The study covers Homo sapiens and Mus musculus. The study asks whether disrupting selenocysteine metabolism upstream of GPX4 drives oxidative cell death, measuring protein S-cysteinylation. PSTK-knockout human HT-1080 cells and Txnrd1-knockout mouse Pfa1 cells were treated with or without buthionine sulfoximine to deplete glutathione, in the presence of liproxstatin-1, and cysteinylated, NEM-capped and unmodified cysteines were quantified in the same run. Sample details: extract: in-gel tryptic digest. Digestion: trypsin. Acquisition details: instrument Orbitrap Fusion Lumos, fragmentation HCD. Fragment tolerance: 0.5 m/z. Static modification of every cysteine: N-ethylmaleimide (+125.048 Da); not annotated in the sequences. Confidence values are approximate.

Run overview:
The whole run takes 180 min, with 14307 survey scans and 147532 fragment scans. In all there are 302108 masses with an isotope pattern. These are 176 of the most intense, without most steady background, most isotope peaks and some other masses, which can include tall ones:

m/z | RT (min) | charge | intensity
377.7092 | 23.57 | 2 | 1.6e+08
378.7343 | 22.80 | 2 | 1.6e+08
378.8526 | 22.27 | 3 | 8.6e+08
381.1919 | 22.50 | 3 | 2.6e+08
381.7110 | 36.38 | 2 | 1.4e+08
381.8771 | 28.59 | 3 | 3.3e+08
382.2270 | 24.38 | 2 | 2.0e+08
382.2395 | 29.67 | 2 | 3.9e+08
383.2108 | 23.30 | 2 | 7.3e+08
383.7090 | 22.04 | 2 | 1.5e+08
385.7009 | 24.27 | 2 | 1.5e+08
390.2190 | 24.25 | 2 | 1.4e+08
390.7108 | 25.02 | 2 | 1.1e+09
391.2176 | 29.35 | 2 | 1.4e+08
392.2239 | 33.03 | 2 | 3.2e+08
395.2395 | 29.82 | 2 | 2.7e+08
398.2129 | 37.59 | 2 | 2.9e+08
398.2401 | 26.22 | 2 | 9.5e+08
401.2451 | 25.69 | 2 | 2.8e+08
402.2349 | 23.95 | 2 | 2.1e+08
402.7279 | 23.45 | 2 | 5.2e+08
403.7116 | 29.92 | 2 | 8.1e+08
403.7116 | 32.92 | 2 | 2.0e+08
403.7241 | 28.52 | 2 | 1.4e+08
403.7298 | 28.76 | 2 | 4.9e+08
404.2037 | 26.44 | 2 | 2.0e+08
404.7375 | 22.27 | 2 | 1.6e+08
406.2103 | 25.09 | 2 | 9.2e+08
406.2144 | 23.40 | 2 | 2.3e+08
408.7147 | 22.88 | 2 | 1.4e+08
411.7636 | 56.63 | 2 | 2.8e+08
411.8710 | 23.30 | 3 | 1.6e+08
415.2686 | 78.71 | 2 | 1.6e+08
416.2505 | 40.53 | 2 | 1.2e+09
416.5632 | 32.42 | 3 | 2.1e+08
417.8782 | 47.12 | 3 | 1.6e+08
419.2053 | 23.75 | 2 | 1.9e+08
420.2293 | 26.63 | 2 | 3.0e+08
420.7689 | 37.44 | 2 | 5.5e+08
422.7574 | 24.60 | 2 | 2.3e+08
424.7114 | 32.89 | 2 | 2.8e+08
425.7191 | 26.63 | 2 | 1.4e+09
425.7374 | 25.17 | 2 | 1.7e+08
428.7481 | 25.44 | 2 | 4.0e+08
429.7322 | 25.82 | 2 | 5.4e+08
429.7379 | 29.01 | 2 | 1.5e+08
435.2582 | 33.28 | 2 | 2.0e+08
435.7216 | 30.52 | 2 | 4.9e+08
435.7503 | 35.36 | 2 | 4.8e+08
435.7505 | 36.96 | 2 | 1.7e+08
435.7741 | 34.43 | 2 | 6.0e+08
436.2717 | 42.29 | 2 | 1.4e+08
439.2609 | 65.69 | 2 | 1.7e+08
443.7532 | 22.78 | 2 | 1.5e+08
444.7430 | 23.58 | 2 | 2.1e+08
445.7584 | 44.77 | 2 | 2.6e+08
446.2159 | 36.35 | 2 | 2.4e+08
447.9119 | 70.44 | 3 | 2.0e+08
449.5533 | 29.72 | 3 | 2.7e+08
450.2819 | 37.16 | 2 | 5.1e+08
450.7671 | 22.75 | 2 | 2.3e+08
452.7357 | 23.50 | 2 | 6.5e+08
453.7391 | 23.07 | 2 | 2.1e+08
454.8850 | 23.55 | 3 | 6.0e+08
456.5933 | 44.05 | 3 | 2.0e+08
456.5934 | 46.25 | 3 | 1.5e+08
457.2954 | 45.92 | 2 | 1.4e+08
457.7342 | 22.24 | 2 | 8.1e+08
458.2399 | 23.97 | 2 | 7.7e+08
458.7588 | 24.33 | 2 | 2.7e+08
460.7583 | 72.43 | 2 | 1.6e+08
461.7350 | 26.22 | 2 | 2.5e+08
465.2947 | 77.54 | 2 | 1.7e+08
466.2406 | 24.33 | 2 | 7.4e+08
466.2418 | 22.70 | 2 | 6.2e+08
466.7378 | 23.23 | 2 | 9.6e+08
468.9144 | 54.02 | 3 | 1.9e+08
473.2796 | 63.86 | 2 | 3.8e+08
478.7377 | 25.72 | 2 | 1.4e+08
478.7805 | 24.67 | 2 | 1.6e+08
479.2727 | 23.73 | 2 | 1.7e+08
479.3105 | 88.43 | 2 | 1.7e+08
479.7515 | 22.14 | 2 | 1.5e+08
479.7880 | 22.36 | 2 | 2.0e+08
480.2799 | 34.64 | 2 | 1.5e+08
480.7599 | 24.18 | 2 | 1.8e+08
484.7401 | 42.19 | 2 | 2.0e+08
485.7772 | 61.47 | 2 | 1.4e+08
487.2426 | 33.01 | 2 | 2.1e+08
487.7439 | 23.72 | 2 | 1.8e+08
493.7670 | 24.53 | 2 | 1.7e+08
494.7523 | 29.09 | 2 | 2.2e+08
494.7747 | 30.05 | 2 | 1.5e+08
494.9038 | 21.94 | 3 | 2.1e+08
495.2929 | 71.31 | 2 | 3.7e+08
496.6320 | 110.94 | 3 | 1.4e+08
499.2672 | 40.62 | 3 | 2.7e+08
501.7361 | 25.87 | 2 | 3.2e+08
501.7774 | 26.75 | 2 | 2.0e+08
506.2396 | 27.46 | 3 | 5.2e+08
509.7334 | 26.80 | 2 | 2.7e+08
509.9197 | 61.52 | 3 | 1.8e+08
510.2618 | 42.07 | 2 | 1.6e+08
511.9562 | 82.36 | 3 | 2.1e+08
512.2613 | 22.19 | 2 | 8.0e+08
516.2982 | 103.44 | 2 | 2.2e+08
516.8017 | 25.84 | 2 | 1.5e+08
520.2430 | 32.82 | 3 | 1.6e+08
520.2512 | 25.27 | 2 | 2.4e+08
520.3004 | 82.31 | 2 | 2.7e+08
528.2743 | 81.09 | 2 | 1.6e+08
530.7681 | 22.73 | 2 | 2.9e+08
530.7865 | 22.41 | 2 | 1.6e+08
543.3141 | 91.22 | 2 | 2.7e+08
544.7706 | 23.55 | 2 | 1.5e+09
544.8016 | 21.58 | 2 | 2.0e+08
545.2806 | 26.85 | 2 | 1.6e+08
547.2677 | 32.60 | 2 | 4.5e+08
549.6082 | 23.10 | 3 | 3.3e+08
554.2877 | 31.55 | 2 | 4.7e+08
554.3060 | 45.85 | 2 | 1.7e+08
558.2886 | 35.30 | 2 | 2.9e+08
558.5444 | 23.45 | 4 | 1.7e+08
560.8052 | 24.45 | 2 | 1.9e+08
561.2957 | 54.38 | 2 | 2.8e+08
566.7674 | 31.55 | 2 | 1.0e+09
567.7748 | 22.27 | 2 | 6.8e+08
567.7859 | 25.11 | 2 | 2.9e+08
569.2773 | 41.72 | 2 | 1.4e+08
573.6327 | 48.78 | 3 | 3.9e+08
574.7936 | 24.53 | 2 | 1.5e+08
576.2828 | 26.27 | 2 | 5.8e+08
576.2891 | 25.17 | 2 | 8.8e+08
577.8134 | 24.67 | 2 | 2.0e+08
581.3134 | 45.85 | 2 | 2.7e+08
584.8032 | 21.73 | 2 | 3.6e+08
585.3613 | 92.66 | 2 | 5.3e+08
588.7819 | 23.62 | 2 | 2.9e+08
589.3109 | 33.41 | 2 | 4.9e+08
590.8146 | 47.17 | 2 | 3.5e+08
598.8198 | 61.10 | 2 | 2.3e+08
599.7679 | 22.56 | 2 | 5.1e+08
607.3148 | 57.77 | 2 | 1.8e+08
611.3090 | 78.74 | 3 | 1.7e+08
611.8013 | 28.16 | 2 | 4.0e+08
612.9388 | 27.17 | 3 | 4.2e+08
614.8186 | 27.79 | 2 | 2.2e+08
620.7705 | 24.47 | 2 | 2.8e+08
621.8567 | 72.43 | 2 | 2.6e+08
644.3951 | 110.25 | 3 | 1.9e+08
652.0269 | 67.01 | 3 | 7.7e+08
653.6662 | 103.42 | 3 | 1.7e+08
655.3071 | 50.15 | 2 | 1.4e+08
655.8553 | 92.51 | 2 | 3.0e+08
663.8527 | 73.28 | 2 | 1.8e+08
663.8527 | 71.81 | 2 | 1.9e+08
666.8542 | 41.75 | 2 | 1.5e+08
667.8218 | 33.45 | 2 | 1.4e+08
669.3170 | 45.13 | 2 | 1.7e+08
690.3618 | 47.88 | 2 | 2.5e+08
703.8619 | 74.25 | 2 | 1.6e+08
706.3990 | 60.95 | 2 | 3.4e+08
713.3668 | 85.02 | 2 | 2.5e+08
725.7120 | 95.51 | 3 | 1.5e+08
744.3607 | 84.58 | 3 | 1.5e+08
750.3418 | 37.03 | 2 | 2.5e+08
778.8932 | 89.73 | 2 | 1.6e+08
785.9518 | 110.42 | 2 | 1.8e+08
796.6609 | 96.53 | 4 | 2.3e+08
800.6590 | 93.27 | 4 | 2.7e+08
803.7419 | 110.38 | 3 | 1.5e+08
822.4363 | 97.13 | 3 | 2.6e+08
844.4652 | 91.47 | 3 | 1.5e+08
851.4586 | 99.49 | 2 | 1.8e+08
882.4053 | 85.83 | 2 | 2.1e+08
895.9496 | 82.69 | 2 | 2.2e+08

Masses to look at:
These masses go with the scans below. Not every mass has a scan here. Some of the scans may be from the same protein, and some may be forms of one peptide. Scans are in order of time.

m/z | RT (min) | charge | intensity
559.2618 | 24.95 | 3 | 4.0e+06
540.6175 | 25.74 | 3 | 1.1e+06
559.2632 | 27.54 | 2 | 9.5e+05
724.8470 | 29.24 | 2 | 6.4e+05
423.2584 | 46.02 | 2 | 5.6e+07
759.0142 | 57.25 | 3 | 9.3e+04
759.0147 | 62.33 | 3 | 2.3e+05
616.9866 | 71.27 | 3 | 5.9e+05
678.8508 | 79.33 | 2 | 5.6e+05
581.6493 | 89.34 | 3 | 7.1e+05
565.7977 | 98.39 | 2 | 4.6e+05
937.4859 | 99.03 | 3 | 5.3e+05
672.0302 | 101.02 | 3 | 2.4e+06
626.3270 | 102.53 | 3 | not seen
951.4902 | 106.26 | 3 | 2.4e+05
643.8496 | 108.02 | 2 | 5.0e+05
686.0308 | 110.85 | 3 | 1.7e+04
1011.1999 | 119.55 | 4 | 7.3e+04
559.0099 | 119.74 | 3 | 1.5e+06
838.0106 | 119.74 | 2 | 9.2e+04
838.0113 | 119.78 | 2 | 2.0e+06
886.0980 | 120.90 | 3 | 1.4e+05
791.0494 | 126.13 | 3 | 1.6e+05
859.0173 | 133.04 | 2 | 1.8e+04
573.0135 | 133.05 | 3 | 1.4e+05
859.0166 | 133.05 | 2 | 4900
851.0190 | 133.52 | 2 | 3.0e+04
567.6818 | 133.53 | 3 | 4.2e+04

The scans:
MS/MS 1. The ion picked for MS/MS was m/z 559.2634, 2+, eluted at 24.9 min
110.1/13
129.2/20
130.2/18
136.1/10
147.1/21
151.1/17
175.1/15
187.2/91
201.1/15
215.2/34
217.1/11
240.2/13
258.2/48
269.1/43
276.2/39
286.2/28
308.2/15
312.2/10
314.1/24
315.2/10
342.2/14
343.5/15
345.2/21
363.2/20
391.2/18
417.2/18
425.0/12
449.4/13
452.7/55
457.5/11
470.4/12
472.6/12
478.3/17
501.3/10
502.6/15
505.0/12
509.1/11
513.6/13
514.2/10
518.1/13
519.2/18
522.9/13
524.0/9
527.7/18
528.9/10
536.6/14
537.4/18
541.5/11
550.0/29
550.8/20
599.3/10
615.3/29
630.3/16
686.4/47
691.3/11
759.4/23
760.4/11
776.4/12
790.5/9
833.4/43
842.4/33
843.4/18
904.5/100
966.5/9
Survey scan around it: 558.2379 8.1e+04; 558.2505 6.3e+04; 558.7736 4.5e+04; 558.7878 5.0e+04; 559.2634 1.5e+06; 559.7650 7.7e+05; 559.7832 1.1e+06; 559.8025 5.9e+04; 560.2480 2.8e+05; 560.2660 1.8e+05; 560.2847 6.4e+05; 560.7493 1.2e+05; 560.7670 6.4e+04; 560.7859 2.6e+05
Marked peaks:
y1: 147.1
y2: 276.2
y3: 391.2
y4: 519.2
y6: 776.4
b2: 342.2
b3: 470.4
b4: 599.3
b6: 842.4
y1-H2O: 129.2
y2-H2O: 258.2
y5-H2O: 630.3
y6-NH3: 759.4
a1: 201.1
a2: 314.1
y6-NH3 isotope: 760.4
b6 isotope: 843.4
Best hit: CIQEKDEK, almost certain
From: Kinectin (KTN1, Q86UP2, Homo sapiens)

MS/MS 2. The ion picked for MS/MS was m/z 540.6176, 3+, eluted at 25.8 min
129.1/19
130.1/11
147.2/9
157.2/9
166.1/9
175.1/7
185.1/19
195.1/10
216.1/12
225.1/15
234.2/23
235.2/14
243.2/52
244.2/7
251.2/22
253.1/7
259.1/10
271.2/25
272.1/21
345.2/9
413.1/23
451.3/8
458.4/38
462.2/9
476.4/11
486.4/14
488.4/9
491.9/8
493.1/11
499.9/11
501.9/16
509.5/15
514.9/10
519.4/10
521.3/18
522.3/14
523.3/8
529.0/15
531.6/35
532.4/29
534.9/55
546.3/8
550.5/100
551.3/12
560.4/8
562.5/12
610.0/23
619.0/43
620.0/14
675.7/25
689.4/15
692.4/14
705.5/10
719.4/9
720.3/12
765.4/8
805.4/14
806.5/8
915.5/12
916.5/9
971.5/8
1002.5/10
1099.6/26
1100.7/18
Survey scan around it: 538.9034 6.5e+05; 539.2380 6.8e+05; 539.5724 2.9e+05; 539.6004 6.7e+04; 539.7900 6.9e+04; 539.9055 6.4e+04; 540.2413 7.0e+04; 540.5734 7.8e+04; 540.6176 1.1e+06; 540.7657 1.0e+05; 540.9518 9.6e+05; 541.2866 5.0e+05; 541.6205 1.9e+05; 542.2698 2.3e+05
Marked peaks:
y1: 147.2
y3²⁺: 216.1
y4: 560.4
y5: 689.4
y7: 915.5
y7²⁺: 458.4
y8: 1002.5
y8²⁺: 501.9
y9: 1099.6
y9²⁺: 550.5
y10²⁺: 619.0
y11²⁺: 675.7
b2: 271.2
b4: 521.3
b6: 705.5
y1-H2O: 129.1
b2-H2O: 253.1
a2: 243.2
precursor-H2O³⁺: 534.9
y7 isotope: 916.5
y9 isotope: 1100.7
Best hit: (+42.01)-DLLHPSPEEEKRK, more likely than not
From: Small ribosomal subunit protein eS27 (RPS27, P42677, Homo sapiens), if the peptide is right

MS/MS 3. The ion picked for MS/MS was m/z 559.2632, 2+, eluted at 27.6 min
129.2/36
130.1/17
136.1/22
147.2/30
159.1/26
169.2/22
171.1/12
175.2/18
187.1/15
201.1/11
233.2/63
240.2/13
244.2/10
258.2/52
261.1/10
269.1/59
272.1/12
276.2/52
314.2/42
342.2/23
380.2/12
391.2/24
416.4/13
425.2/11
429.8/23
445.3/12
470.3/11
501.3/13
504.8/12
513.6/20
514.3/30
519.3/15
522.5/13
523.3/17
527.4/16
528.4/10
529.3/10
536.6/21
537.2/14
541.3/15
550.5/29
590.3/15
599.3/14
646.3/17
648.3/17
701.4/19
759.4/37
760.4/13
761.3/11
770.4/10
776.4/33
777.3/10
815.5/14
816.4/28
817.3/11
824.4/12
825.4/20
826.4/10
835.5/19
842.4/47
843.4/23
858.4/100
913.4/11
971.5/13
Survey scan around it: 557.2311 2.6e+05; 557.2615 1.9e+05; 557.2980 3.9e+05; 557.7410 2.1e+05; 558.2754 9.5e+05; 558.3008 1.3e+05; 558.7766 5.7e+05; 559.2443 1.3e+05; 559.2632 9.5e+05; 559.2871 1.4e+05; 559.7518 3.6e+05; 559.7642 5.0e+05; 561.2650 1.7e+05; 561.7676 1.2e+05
The same precursor as scan 1, but 3 min later. Recurring here: scan 1's b3, b4, b6, y1, y2, y3, y4 and y6.
Marked peaks:
y1: 147.2
y2: 276.2
y3: 391.2
y4: 519.3
y5: 648.3
y6: 776.4
y7²⁺: 445.3
b2: 342.2
b3: 470.3
b4: 599.3
b6: 842.4
b7: 971.5
y1-H2O: 129.2
y2-H2O: 258.2
y4-H2O: 501.3
y6-NH3: 759.4
b6-H2O: 824.4
a1: 201.1
a2: 314.2
precursor-H2O²⁺: 550.5
y6-NH3 isotope: 760.4
y6 isotope: 777.3
b6 isotope: 843.4
Best hit: CIQEKDEK, almost certain
From: Kinectin (KTN1, Q86UP2, Homo sapiens)

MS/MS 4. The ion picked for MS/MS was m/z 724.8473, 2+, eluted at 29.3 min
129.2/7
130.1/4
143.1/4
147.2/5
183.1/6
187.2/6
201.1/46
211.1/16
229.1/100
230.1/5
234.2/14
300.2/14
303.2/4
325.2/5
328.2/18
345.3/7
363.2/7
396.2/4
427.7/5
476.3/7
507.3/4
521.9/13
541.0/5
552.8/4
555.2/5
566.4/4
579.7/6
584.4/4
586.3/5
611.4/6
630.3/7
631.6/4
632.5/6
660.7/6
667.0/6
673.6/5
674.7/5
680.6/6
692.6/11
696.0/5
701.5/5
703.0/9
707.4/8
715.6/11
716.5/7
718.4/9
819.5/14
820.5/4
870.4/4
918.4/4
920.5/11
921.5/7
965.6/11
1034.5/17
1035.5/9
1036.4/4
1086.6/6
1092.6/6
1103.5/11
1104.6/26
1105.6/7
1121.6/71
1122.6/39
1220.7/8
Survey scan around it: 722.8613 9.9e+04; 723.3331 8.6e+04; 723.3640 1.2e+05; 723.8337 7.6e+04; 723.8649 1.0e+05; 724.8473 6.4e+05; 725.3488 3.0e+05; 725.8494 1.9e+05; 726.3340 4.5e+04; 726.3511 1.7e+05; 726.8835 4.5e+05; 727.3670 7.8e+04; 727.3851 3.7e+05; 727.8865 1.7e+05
Marked peaks:
y1: 147.2
y2: 234.2
y3: 363.2
y4: 476.3
y6: 718.4
y7: 819.5
y8: 920.5
y9: 1034.5
y10: 1121.6
y11: 1220.7
b2: 229.1
b3: 328.2
b6: 630.3
b10: 1086.6
y1-H2O: 129.2
y5-H2O: 586.3
y6-NH3: 701.5
y10-H2O: 1103.5
y10-NH3: 1104.6
b2-H2O: 211.1
a2: 201.1
a3: 300.2
y7 isotope: 820.5
y8 isotope: 921.5
y9 isotope: 1035.5
y10-NH3 isotope: 1105.6
y10 isotope: 1122.6
Best hit: (+42.01)-DAVSNTTNQLESK, more likely than not
From: Kinectin (KTN1, Q86UP2, Homo sapiens), if the peptide is right

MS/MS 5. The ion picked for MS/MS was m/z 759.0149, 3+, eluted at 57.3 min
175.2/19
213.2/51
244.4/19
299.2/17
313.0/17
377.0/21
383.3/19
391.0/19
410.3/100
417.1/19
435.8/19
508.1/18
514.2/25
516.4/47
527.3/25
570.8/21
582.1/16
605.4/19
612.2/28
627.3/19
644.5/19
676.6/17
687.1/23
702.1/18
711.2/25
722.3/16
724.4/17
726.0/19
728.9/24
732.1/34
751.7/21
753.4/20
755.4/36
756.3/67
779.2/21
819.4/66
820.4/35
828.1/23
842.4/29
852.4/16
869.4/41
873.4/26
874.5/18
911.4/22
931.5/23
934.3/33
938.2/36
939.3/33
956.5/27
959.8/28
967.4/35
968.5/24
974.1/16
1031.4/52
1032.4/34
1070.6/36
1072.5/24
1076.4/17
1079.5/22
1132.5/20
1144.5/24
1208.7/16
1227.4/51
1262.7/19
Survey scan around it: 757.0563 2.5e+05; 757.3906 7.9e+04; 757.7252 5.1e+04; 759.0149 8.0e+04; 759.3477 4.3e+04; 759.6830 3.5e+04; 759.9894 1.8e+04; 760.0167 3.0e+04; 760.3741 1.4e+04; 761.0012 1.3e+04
Marked peaks:
y1: 175.2
y6: 722.3
y7: 819.4
y7²⁺: 410.3
y8: 934.3
y9: 1031.4
y9²⁺: 516.4
b4: 377.0
b5: 514.2
b6: 627.3
b7: 756.3
b8: 869.4
b9: 956.5
b10: 1070.6
b14²⁺: 728.9
b8-NH3: 852.4
precursor-H2O³⁺: 753.4
y7 isotope: 820.4
y9 isotope: 1032.4
Best hit: (-17.03)-QAPPHIELSNSSPDPM(+15.99)AEAER, almost certain
From: PALM2-AKAP2 fusion protein (PALM2AKAP2, Q9Y2D5, Homo sapiens)

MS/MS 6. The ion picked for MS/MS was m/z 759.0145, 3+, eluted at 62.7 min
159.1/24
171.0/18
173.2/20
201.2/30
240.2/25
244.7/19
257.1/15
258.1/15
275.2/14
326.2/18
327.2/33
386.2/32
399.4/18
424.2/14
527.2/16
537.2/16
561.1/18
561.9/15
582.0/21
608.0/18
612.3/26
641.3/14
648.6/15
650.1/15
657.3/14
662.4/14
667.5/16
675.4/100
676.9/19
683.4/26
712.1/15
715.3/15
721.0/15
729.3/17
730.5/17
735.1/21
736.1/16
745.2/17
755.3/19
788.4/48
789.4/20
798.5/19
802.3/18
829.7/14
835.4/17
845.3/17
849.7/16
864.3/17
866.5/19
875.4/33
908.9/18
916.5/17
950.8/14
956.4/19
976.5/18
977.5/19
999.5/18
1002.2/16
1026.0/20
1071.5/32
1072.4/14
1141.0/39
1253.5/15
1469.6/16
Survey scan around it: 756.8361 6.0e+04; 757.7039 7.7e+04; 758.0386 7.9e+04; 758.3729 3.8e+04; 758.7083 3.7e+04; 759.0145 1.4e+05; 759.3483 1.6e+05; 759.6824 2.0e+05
Marked peaks:
y2: 275.2
y6: 675.4
y7: 788.4
y8: 875.4
y9: 976.5
b5: 612.3
b6: 683.4
b7: 798.5
b9: 956.4
b10: 1071.5
y2-H2O: 257.1
y2-NH3: 258.1
y3-H2O: 386.2
y13-H2O²⁺: 730.5
b2-NH3: 326.2
b10-H2O²⁺: 527.2
b11-H2O²⁺: 641.3
b13-H2O: 1469.6
W immonium: 159.1
y7 isotope: 789.4
b10 isotope: 1072.4
Best hit: WRPGDADGTDCTSIGTIEQK, almost certain
From: Death-inducer obliterator 1 (DIDO1, Q9BTC0, Homo sapiens)

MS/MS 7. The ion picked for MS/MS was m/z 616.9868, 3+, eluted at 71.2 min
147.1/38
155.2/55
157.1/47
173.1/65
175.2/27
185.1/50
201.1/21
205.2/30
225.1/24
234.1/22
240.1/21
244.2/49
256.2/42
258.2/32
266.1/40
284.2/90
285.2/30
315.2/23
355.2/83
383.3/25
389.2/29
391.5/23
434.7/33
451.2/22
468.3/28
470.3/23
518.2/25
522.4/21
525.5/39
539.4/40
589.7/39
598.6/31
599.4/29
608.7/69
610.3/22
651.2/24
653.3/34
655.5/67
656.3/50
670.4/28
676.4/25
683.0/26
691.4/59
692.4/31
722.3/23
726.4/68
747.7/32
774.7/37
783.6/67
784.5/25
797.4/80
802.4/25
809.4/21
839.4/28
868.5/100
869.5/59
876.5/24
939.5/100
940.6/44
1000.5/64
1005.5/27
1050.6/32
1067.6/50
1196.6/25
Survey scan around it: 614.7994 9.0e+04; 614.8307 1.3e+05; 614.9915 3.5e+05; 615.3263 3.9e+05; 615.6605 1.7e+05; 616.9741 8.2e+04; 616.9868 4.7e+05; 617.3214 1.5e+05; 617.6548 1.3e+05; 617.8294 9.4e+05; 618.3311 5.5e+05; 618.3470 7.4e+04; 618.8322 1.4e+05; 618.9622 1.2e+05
Marked peaks:
y1: 147.1
y3: 389.2
y4: 518.2
y5: 655.5
y6: 726.4
y7: 797.4
y8: 868.5
y8²⁺: 434.7
y9: 939.5
y9²⁺: 470.3
y10: 1067.6
y11: 1196.6
y13²⁺: 691.4
y14²⁺: 747.7
y15²⁺: 783.6
b2: 284.2
b3: 355.2
b4: 468.3
b5: 539.4
b6: 653.3
b2-H2O: 266.1
b4-NH3: 451.2
a2: 256.2
b14-NH3²⁺ or b14-H2O²⁺: 722.3
y8 isotope: 869.5
y9 isotope: 940.6
Best hit: (+42.01)-LQALANEQAAAAHELEK, highly likely
From: Kinectin (KTN1, Q86UP2, Homo sapiens)

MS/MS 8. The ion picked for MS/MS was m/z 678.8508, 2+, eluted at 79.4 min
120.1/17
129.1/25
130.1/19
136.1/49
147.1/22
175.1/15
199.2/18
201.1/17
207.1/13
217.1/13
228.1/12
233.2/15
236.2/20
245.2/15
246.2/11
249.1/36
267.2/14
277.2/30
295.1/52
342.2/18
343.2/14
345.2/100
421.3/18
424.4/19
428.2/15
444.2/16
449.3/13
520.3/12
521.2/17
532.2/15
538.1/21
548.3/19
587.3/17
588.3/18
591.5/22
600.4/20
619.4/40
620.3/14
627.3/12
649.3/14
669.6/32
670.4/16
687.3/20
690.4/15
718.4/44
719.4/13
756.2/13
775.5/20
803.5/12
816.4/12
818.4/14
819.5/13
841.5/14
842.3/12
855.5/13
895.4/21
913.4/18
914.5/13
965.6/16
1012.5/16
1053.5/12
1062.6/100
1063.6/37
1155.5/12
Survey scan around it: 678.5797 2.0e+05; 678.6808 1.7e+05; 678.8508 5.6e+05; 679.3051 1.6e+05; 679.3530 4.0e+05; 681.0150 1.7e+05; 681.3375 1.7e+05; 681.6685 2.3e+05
Marked peaks:
y1: 147.1
y3: 345.2
y4: 444.2
y8: 818.4
y9: 965.6
y10: 1062.6
y11²⁺: 600.4
b2: 295.1
b8: 913.4
b9: 1012.5
y1-H2O: 129.1
b2-H2O: 277.2
b4-H2O: 521.2
b8-H2O: 895.4
a2: 267.2
precursor-H2O²⁺: 669.6
F immonium: 120.1
b8 isotope: 914.5
y10 isotope: 1063.6
Best hit: (+42.01)-DHPFGFVAVPTK, about even
From: SUMO-conjugating enzyme UBC9 (UBE2I, P63279, Homo sapiens), if the peptide is right

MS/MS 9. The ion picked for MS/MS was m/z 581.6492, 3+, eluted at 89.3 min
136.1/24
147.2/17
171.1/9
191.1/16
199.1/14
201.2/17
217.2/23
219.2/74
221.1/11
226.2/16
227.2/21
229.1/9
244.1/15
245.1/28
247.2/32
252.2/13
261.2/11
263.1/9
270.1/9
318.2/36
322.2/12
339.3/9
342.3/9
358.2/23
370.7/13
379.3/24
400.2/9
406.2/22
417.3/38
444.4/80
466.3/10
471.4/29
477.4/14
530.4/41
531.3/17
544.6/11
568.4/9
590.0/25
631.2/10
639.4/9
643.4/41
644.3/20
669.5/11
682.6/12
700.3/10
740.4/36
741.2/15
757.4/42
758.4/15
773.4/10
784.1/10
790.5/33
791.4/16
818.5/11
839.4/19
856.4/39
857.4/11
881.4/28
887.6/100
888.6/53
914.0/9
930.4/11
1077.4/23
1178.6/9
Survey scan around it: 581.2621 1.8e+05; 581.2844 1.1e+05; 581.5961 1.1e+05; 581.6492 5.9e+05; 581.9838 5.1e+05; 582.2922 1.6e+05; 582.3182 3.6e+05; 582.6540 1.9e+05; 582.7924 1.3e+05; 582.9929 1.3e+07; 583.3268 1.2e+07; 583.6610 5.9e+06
Marked peaks:
y1: 147.2
y2: 261.2
y3: 318.2
y4: 417.3
y5: 530.4
y7: 790.5
y8: 887.6
y8²⁺: 444.4
b2: 270.1
b6: 757.4
b6²⁺: 379.3
b7: 856.4
b8²⁺: 477.4
y4-NH3: 400.2
b2-H2O: 252.2
b6-NH3: 740.4
b5²⁺ or y6²⁺: 322.2
b5 or y6: 643.4
y5 isotope: 531.3
b6-NH3 isotope: 741.2
b6 isotope: 758.4
y7 isotope: 791.4
b7 isotope: 857.4
y8 isotope: 888.6
Best hit: (+42.01)-VKEDENVPFLLVGNK, more likely than not
From: Ras-related protein Ral-A (RALA, P11233, Homo sapiens), if the peptide is right

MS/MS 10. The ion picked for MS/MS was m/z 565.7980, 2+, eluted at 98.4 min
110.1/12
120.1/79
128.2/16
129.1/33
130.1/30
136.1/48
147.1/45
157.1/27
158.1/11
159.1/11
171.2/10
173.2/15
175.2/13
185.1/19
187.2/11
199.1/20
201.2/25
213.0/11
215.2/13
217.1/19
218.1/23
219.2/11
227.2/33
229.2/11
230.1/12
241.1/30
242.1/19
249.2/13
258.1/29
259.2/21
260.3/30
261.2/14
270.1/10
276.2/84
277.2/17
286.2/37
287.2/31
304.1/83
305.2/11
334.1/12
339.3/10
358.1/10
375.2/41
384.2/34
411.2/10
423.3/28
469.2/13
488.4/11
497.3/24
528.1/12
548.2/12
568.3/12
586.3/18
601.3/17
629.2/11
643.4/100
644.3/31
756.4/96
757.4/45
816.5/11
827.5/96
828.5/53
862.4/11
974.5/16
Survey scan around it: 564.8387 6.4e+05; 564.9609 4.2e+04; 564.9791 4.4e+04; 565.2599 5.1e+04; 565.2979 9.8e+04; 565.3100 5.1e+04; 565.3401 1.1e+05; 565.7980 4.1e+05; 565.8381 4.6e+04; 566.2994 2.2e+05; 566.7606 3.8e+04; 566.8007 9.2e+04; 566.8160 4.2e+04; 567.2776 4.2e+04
Marked peaks:
y1: 147.1
y2: 375.2
y3: 488.4
y4: 601.3
b2: 258.1
b6: 643.4
b7: 756.4
y1-H2O: 129.1
b2-NH3: 241.1
a2: 230.1
a3 or y2-NH3: 358.1
b6 isotope: 644.3
b7 isotope: 757.4
Best hit: EKQSGLLCK, about even / KEQSGLLCK, less likely
The peaks leave doubt about the order of one residue pair.
From: Terminal uridylyltransferase 7 (TUT7, Q5VYS8, Homo sapiens), if the peptide is right

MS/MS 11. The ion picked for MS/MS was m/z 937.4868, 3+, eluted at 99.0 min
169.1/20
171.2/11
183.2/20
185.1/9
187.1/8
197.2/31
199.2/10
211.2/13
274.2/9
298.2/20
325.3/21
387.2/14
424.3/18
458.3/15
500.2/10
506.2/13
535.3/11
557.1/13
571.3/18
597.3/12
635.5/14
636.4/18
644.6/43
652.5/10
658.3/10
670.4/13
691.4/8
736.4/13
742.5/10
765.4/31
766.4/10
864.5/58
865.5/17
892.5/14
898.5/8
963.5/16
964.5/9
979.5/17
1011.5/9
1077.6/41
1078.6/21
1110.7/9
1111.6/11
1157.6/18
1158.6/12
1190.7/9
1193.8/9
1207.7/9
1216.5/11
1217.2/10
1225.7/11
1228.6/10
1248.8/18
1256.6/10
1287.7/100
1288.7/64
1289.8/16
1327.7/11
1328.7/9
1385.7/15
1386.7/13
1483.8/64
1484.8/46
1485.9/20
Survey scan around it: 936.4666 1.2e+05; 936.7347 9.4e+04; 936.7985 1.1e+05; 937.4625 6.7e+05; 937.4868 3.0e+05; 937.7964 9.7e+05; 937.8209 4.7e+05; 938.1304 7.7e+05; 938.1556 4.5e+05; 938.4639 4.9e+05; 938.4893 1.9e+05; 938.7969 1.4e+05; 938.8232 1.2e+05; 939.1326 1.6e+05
Marked peaks:
y2: 274.2
y5: 535.3
y6: 636.4
y7: 765.4
y8: 864.5
y9: 963.5
y10: 1077.6
y11: 1190.7
y12: 1287.7
y12²⁺: 644.6
y14: 1483.8
y14²⁺: 742.5
b4: 387.2
b5: 500.2
b6: 571.3
b7: 670.4
b11: 1157.6
b12: 1256.6
b13: 1327.7
b24²⁺: 1225.7
y21-H2O²⁺: 1111.6
b2-H2O: 183.2
b3-H2O: 298.2
b7-H2O: 652.5
b10-H2O: 1011.5
a12: 1228.6
y7 isotope: 766.4
y8 isotope: 865.5
y9 isotope: 964.5
y10 isotope: 1078.6
b11 isotope: 1158.6
y12 isotope: 1288.7
b13 isotope: 1328.7
y14 isotope: 1484.8
Best hit: LSDALAVEDDQVAPVPLNVVETSSSVR, almost certain
From: Kinectin (KTN1, Q86UP2, Homo sapiens)

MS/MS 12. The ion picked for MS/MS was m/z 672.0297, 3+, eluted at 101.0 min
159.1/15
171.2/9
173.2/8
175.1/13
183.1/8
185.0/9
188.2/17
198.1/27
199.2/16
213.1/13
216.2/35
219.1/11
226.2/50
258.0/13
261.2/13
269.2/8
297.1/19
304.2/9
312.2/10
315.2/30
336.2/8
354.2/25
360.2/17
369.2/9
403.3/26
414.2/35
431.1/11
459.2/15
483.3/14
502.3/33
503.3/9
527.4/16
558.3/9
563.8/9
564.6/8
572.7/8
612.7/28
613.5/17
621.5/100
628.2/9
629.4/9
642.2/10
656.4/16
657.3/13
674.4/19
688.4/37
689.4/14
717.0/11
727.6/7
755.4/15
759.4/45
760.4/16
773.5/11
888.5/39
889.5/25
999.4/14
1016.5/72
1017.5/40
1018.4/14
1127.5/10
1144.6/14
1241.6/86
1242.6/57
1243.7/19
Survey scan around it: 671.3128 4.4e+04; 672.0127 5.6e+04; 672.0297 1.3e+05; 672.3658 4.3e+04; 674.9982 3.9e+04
Marked peaks:
y1: 175.1
y2: 304.2
y3: 403.3
y4: 502.3
y5: 688.4
y6: 759.4
y7: 888.5
y8: 1016.5
y9: 1144.6
y9²⁺: 572.7
y10: 1241.6
y10²⁺: 621.5
b2: 216.2
b3: 315.2
b4: 414.2
b5: 527.4
b6: 674.4
b7: 773.5
b11²⁺: 628.2
y9-NH3: 1127.5
b2-H2O: 198.1
b3-H2O: 297.1
b6-H2O: 656.4
b7-H2O: 755.4
a2: 188.2
b10²⁺ or y9-H2O²⁺: 563.8
W immonium: 159.1
y4 isotope: 503.3
y5 isotope: 689.4
y6 isotope: 760.4
y7 isotope: 889.5
y8 isotope: 1017.5
y10 isotope: 1242.6
Best hit: NTVVLFVPQQEAWVVER, almost certain
From: Stomatin-like protein 2, mitochondrial (STOML2, Q9UJZ1, Homo sapiens)

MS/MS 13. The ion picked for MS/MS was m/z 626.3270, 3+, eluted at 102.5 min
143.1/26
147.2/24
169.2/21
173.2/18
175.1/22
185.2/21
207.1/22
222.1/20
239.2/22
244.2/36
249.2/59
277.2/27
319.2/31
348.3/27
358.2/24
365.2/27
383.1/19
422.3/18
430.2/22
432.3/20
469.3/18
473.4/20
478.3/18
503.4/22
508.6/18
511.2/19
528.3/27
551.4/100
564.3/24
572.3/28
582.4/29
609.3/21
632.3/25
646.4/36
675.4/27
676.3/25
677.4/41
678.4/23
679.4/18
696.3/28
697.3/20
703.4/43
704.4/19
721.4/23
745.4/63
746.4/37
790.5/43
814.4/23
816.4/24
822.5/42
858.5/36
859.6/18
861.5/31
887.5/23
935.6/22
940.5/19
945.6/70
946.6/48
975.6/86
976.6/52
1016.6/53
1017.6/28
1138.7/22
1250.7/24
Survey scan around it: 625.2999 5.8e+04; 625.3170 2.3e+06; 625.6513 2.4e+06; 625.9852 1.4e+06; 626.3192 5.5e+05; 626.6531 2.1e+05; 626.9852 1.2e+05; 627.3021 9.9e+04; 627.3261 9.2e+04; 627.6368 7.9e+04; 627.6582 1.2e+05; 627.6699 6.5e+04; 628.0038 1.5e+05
Marked peaks:
y1: 147.2
y5: 646.4
y6: 745.4
y7: 858.5
y8: 945.6
y8²⁺: 473.4
y9: 1016.6
y10²⁺: 582.4
y11: 1250.7
y12²⁺: 675.4
b4: 528.3
b7: 861.5
b3-NH3: 383.1
b4-NH3: 511.2
b5-H2O: 609.3
b6-H2O: 696.3
a1 or b2²⁺: 143.1
y6 isotope: 746.4
y7 isotope: 859.6
y8 isotope: 946.6
y9 isotope: 1017.6
Best hit: (+42.01)-QNDQVSFASLVEELKK, more likely than not
From: Kinectin (KTN1, Q86UP2, Homo sapiens), if the peptide is right

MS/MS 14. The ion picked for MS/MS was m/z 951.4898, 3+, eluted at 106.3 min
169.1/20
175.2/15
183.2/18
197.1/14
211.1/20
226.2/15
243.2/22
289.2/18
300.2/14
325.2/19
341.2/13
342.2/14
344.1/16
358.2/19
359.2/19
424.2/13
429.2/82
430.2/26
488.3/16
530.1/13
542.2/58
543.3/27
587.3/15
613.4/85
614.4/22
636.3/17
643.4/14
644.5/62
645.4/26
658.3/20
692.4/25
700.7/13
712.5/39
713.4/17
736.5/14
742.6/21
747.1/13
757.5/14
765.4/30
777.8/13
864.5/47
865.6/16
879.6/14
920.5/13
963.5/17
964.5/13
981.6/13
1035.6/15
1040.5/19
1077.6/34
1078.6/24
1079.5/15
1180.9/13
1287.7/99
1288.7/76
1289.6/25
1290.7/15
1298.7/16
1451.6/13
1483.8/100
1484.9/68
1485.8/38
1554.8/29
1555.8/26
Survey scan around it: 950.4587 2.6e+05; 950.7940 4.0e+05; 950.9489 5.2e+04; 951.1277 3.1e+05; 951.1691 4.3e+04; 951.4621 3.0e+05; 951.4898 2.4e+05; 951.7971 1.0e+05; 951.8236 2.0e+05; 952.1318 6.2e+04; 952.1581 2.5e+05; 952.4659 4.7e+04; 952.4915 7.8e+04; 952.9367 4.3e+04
Relative to scan 11, the neutral mass is about 42.01 Da heavier. Shared peaks include scan 11's y7, y8, y9, y10, y12, y12²⁺, y14 and y14²⁺. Moved by the same mass: that scan's b4 to 429.2, b5 to 542.2, b6 to 613.4, b7 to 712.5, b12 to 1298.7.
Marked peaks:
y1: 175.2
y6: 636.3
y7: 765.4
y8: 864.5
y9: 963.5
y10: 1077.6
y12: 1287.7
y12²⁺: 644.5
y14: 1483.8
y14²⁺: 742.6
y15: 1554.8
b2: 243.2
b3: 358.2
b4: 429.2
b5: 542.2
b6: 613.4
b7: 712.5
b12: 1298.7
b17-H2O²⁺: 879.6
b20-H2O²⁺: 1035.6
b5 isotope: 543.3
b6 isotope: 614.4
b7 isotope: 713.4
y8 isotope: 865.6
y9 isotope: 964.5
y10 isotope: 1078.6
y12 isotope: 1288.7
y14 isotope: 1484.9
y15 isotope: 1555.8
Best hit: (+42.01)-LSDALAVEDDQVAPVPLNVVETSSSVR, highly likely
From: Kinectin (KTN1, Q86UP2, Homo sapiens)

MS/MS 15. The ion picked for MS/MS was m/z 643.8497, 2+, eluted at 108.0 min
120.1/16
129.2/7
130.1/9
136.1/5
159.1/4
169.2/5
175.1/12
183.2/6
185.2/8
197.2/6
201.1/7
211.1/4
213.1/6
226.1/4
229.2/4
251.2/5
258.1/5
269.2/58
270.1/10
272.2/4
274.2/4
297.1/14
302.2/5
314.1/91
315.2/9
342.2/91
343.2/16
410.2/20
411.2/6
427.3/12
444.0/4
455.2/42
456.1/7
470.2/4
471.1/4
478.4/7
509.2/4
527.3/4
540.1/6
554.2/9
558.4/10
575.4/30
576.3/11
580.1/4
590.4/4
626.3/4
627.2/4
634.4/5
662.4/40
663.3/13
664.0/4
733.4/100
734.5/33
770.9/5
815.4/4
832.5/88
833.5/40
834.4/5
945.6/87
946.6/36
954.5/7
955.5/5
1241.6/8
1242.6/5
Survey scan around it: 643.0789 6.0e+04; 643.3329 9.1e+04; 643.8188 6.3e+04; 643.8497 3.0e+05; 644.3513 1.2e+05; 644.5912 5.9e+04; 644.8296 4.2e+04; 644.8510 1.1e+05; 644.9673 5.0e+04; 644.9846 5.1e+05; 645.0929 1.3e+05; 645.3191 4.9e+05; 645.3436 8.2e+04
Marked peaks:
y1: 175.1
y2: 274.2
y4: 478.4
y5: 575.4
y6: 662.4
y7: 733.4
y8: 832.5
y9: 945.6
b2: 342.2
b3: 455.2
b4: 554.2
y5-NH3: 558.4
y8-NH3: 815.4
a1: 201.1
a2: 314.1
a3: 427.3
F immonium: 120.1
b3 isotope: 456.1
y5 isotope: 576.3
y6 isotope: 663.3
y7 isotope: 734.5
y8 isotope: 833.5
y9 isotope: 946.6
Best hit: CILVASPGFVR, almost certain
From: Protein pelota homolog (PELO, Q9BRX2, Homo sapiens)

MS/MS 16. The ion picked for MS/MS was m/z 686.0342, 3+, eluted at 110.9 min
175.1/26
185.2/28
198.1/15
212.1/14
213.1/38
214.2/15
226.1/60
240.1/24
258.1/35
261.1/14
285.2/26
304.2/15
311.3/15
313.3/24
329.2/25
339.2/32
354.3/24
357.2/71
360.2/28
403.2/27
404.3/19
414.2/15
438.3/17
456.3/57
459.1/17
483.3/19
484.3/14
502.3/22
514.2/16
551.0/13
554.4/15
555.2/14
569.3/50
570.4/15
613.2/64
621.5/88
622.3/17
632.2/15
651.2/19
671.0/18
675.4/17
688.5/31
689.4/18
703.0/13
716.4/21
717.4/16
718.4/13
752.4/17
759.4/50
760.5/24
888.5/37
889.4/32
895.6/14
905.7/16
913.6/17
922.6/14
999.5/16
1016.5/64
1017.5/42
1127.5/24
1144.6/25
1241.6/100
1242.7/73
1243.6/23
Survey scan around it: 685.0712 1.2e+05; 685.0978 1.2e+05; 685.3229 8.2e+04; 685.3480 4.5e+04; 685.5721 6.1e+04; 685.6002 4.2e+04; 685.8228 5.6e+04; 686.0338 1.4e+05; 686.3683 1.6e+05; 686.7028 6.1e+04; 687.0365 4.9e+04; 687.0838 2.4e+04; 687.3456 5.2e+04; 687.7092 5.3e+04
Relative to scan 12, the neutral mass is about 42.01 Da heavier. The peaks in common include that scan's y4, y5, y6, y7, y8, y9, y10 and y10²⁺. Moved by the same mass: that scan's b2 to 258.1, b3 to 357.2, b4 to 456.3, b5 to 569.3, b6 to 716.4.
Marked peaks:
y1: 175.1
y2: 304.2
y3: 403.2
y4: 502.3
y5: 688.5
y6: 759.4
y7: 888.5
y8: 1016.5
y9: 1144.6
y10: 1241.6
y10²⁺: 621.5
y11²⁺: 671.0
b2: 258.1
b3: 357.2
b4: 456.3
b5: 569.3
b6: 716.4
y8-NH3: 999.5
y9-NH3: 1127.5
b2-H2O: 240.1
b3-H2O: 339.2
b4-H2O: 438.3
a3: 329.2
b5 isotope: 570.4
y5 isotope: 689.4
y6 isotope: 760.5
y8 isotope: 1017.5
y10 isotope: 1242.7
Best hit: (+42.01)-NTVVLFVPQQEAWVVER, highly likely
From: Stomatin-like protein 2, mitochondrial (STOML2, Q9UJZ1, Homo sapiens)

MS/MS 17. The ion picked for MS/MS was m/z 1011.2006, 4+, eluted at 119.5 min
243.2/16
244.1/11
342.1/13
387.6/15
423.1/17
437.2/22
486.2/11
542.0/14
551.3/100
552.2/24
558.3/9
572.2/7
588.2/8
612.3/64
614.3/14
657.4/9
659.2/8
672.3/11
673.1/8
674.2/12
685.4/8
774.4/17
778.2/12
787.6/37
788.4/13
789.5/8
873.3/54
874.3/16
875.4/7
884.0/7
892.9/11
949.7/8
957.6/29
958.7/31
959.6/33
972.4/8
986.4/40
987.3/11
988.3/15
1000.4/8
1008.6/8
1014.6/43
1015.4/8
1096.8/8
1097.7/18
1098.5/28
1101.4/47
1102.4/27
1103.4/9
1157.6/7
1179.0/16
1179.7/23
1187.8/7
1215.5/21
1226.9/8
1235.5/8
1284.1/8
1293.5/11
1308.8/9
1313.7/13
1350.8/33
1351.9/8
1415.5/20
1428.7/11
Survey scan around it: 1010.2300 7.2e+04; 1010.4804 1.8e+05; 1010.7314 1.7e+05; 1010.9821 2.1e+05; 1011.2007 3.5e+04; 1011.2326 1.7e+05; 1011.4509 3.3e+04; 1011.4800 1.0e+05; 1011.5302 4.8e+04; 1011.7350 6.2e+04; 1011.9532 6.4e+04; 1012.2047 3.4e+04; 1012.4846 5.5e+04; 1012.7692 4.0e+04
Marked peaks: -
Best hit: not identified

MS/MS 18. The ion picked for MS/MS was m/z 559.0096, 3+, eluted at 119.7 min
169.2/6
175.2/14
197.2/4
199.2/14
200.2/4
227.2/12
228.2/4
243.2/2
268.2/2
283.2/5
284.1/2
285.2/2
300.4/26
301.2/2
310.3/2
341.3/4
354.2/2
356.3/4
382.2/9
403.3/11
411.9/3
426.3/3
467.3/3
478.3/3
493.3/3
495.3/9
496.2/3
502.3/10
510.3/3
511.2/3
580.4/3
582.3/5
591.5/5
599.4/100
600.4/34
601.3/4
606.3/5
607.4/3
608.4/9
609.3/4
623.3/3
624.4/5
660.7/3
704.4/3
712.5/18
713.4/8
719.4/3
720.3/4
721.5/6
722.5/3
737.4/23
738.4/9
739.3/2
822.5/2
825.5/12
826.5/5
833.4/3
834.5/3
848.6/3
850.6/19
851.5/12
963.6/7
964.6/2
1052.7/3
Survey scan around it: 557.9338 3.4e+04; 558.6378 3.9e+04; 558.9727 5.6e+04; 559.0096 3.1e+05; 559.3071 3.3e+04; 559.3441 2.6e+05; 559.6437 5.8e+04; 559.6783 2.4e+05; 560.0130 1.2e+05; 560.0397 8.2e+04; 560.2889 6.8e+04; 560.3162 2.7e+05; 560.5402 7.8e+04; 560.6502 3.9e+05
Marked peaks:
y1: 175.2
y3: 403.3
y4: 502.3
y5: 599.4
y5²⁺: 300.4
y6: 712.5
y7: 825.5
y9: 1052.7
b2: 227.2
b3: 356.3
b5: 510.3
b6: 623.3
b7: 737.4
b8: 850.6
b9: 963.6
y5-NH3: 582.3
a2: 199.2
y5 isotope: 600.4
y6 isotope: 713.4
b7 isotope: 738.4
y7 isotope: 826.5
b8 isotope: 851.5
b9 isotope: 964.6
Best hit: ILEPGLNILIPVLDR, almost certain
From: Stomatin-like protein 2, mitochondrial (STOML2, Q9UJZ1, Homo sapiens)

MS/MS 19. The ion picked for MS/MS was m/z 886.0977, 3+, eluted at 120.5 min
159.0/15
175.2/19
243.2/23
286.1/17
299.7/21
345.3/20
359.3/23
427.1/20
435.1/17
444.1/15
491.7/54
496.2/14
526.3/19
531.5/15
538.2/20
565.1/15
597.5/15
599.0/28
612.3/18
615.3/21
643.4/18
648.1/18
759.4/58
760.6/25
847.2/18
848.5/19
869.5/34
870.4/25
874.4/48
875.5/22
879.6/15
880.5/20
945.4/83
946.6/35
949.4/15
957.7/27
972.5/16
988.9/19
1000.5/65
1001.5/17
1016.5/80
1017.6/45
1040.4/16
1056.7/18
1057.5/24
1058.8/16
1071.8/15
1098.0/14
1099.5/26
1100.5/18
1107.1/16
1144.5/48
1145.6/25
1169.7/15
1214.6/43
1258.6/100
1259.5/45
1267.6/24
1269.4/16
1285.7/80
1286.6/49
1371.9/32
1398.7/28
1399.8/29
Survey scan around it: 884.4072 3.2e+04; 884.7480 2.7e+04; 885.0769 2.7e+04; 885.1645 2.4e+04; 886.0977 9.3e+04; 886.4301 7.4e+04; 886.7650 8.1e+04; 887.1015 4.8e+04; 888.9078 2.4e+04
Marked peaks:
y1: 175.2
y3: 345.3
y5: 759.4
y6: 874.4
y7: 945.4
y8: 1016.5
y9: 1144.5
y10: 1258.6
b2: 286.1
b5: 615.3
b8²⁺: 444.1
b9: 1000.5
b10: 1099.5
b11: 1214.6
b12: 1285.7
b12²⁺: 643.4
b13: 1398.7
b18²⁺: 949.4
b11-H2O²⁺: 599.0
b12-H2O: 1267.6
a9: 972.5
precursor-H2O³⁺: 880.5
W immonium: 159.0
y5 isotope: 760.6
y6 isotope: 875.5
y7 isotope: 946.6
b9 isotope: 1001.5
y8 isotope: 1017.6
b10 isotope: 1100.5
y9 isotope: 1145.6
y10 isotope: 1259.5
b12 isotope: 1286.6
b13 isotope: 1399.8
Best hit: ERESLNASIVDAINQAADCWGIR, almost certain
From: Stomatin-like protein 2, mitochondrial (STOML2, Q9UJZ1, Homo sapiens)

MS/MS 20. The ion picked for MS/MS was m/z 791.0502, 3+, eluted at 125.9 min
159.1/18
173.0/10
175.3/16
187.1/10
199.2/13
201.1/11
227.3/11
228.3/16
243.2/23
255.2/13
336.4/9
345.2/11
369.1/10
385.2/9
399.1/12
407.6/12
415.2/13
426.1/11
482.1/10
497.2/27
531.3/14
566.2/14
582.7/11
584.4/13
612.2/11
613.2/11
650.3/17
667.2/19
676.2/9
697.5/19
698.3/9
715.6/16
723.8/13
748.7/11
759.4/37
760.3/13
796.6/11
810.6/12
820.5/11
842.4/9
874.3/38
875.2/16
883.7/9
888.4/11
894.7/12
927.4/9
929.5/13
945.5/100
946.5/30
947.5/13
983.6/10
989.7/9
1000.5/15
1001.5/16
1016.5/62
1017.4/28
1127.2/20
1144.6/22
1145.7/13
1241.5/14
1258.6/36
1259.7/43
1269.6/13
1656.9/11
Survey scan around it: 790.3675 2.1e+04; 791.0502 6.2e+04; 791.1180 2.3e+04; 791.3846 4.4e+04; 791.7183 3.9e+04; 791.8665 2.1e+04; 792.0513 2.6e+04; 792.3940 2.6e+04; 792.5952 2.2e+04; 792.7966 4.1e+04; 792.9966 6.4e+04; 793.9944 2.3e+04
Compared with scan 19, the neutral mass is about 285.14 Da lighter. The peaks in common include scan 19's y1, y3, y5, y6, y7, y8, y9 and y10. Moved by the same mass: that scan's b11 to 929.5 (b9 here), b12 to 1000.5 (b10 here).
Marked peaks:
y1: 175.3
y3: 345.2
y4: 531.3
y5: 759.4
y6: 874.3
y7: 945.5
y8: 1016.5
y9: 1144.6
y10: 1258.6
y14: 1656.9
b9: 929.5
b10: 1000.5
b2-H2O: 199.2
b5-H2O: 497.2
W immonium: 159.1
y5 isotope: 760.3
y6 isotope: 875.2
y7 isotope: 946.5
y8 isotope: 1017.4
y9 isotope: 1145.7
Best hit: ESLNASIVDAINQAADCWGIR, almost certain
From: Stomatin-like protein 2, mitochondrial (STOML2, Q9UJZ1, Homo sapiens)

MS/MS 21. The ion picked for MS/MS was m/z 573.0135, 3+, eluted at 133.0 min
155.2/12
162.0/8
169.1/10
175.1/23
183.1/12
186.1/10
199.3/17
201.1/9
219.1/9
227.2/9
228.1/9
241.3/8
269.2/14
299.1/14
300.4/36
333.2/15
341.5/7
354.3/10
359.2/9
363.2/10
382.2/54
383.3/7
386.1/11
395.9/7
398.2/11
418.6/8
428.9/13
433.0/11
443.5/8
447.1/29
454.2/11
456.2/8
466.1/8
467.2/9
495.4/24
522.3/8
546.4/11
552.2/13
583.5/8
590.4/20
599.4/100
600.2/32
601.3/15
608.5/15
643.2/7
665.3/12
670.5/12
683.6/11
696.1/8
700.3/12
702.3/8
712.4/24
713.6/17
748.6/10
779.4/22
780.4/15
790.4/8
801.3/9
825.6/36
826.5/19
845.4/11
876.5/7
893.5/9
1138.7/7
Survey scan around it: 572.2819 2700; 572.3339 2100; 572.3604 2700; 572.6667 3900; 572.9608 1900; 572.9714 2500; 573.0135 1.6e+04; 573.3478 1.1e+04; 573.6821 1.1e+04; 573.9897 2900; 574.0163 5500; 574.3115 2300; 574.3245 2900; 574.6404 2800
Relative to scan 18, this peptide measures about 42.01 Da heavier. Shared peaks include scan 18's y1, y5, y5²⁺, y6 and y7. Shifted by that mass: that scan's b2 to 269.2, b3 to 398.2, b5 to 552.2, b6 to 665.3, b7 to 779.4.
Marked peaks:
y1: 175.1
y5: 599.4
y5²⁺: 300.4
y6: 712.4
y7: 825.6
y10²⁺: 583.5
b2: 269.2
b3: 398.2
b4: 495.4
b5: 552.2
b6: 665.3
b7: 779.4
b8²⁺: 447.1
b11²⁺: 608.5
y3-NH3: 386.1
a2: 241.3
y5 isotope: 600.2
y7 isotope: 826.5
Best hit: (+42.01)-ILEPGLNILIPVLDR, highly likely
From: Stomatin-like protein 2, mitochondrial (STOML2, Q9UJZ1, Homo sapiens)

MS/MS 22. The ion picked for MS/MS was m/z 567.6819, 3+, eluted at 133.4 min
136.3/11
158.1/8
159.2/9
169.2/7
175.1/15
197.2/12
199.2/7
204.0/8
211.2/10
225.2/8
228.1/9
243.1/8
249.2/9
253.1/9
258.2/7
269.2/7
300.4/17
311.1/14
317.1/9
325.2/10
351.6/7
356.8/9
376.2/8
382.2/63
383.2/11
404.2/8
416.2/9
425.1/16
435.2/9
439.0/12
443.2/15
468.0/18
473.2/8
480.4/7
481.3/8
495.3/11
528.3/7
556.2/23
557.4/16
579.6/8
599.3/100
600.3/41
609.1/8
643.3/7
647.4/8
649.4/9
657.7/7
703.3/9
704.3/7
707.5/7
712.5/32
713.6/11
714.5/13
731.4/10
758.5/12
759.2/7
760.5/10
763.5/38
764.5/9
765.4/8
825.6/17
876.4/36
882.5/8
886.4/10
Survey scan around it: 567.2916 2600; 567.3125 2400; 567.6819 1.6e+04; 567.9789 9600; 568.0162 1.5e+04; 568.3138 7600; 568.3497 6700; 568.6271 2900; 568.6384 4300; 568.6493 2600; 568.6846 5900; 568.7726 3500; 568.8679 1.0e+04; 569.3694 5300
Against scan 18, the neutral mass is about 26.02 Da heavier. The peaks in common include that scan's y1, y5, y5²⁺, y6 and y7. Shifted by that mass: that scan's b2 to 253.1, b6 to 649.4, b7 to 763.5, b8 to 876.4.
Marked peaks:
y1: 175.1
y5: 599.3
y5²⁺: 300.4
y6: 712.5
y6²⁺: 356.8
y7: 825.6
b2: 253.1
b6: 649.4
b7: 763.5
b8: 876.4
b8²⁺: 439.0
b9²⁺: 495.3
y1-NH3: 158.1
a2: 225.2
b3 or b7²⁺: 382.2
y5 isotope: 600.3
y6 isotope: 713.6
b7 isotope: 764.5
Best hit: (+26.02)-ILEPGLNILIPVLDR, highly likely
From: Stomatin-like protein 2, mitochondrial (STOML2, Q9UJZ1, Homo sapiens)

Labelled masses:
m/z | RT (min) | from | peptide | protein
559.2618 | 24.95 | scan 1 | CIQEKDEK | KTN1
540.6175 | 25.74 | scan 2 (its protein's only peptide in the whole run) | (+42.01)-DLLHPSPEEEKRK (uncertain) | RPS27, if the peptide is right (rests on one peptide)
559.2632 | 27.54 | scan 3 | CIQEKDEK | KTN1
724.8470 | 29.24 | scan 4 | (+42.01)-DAVSNTTNQLESK (uncertain) | KTN1, if the peptide is right
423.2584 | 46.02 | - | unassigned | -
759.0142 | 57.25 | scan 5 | (-17.03)-QAPPHIELSNSSPDPM(+15.99)AEAER | PALM2AKAP2
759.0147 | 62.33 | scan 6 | WRPGDADGTDCTSIGTIEQK | DIDO1
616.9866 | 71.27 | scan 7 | (+42.01)-LQALANEQAAAAHELEK | KTN1
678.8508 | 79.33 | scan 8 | (+42.01)-DHPFGFVAVPTK (uncertain) | UBE2I, if the peptide is right
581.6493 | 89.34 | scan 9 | (+42.01)-VKEDENVPFLLVGNK (uncertain) | RALA, if the peptide is right
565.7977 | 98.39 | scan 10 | EKQSGLLCK (only a guess) | TUT7, if the peptide is right
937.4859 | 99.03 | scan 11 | LSDALAVEDDQVAPVPLNVVETSSSVR | KTN1
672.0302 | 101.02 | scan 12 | NTVVLFVPQQEAWVVER | STOML2
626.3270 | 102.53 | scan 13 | (+42.01)-QNDQVSFASLVEELKK (uncertain) | KTN1, if the peptide is right
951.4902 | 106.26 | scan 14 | (+42.01)-LSDALAVEDDQVAPVPLNVVETSSSVR | KTN1
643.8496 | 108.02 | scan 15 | CILVASPGFVR | PELO
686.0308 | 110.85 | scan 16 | (+42.01)-NTVVLFVPQQEAWVVER | STOML2
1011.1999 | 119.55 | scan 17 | unassigned | -
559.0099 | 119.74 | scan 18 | ILEPGLNILIPVLDR | STOML2
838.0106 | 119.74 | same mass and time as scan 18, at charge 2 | ILEPGLNILIPVLDR | STOML2
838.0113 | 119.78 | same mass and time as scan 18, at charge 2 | ILEPGLNILIPVLDR | STOML2
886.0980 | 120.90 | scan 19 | ERESLNASIVDAINQAADCWGIR | STOML2
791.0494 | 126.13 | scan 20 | ESLNASIVDAINQAADCWGIR | STOML2
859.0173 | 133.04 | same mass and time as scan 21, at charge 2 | (+42.01)-ILEPGLNILIPVLDR | STOML2
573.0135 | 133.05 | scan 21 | (+42.01)-ILEPGLNILIPVLDR | STOML2
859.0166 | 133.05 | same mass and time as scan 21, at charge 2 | (+42.01)-ILEPGLNILIPVLDR | STOML2
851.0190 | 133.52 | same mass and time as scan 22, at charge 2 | (+26.02)-ILEPGLNILIPVLDR | STOML2
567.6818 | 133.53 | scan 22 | (+26.02)-ILEPGLNILIPVLDR | STOML2

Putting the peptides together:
- Scans 1, 3, 7, 11 and 14: 3 peptides of Kinectin (KTN1, Q86UP2, Homo sapiens). These scans cover residues 86-112, 654-670 and 736-743 of its 1357 residues. Scans 4 and 13 may belong here too.
- Scans 12, 16, 18, 19, 20, 21 and 22: 4 peptides of Stomatin-like protein 2, mitochondrial (STOML2, Q9UJZ1, Homo sapiens). These scans cover residues 35-51, 58-72 and 149-171 of its 356 residues.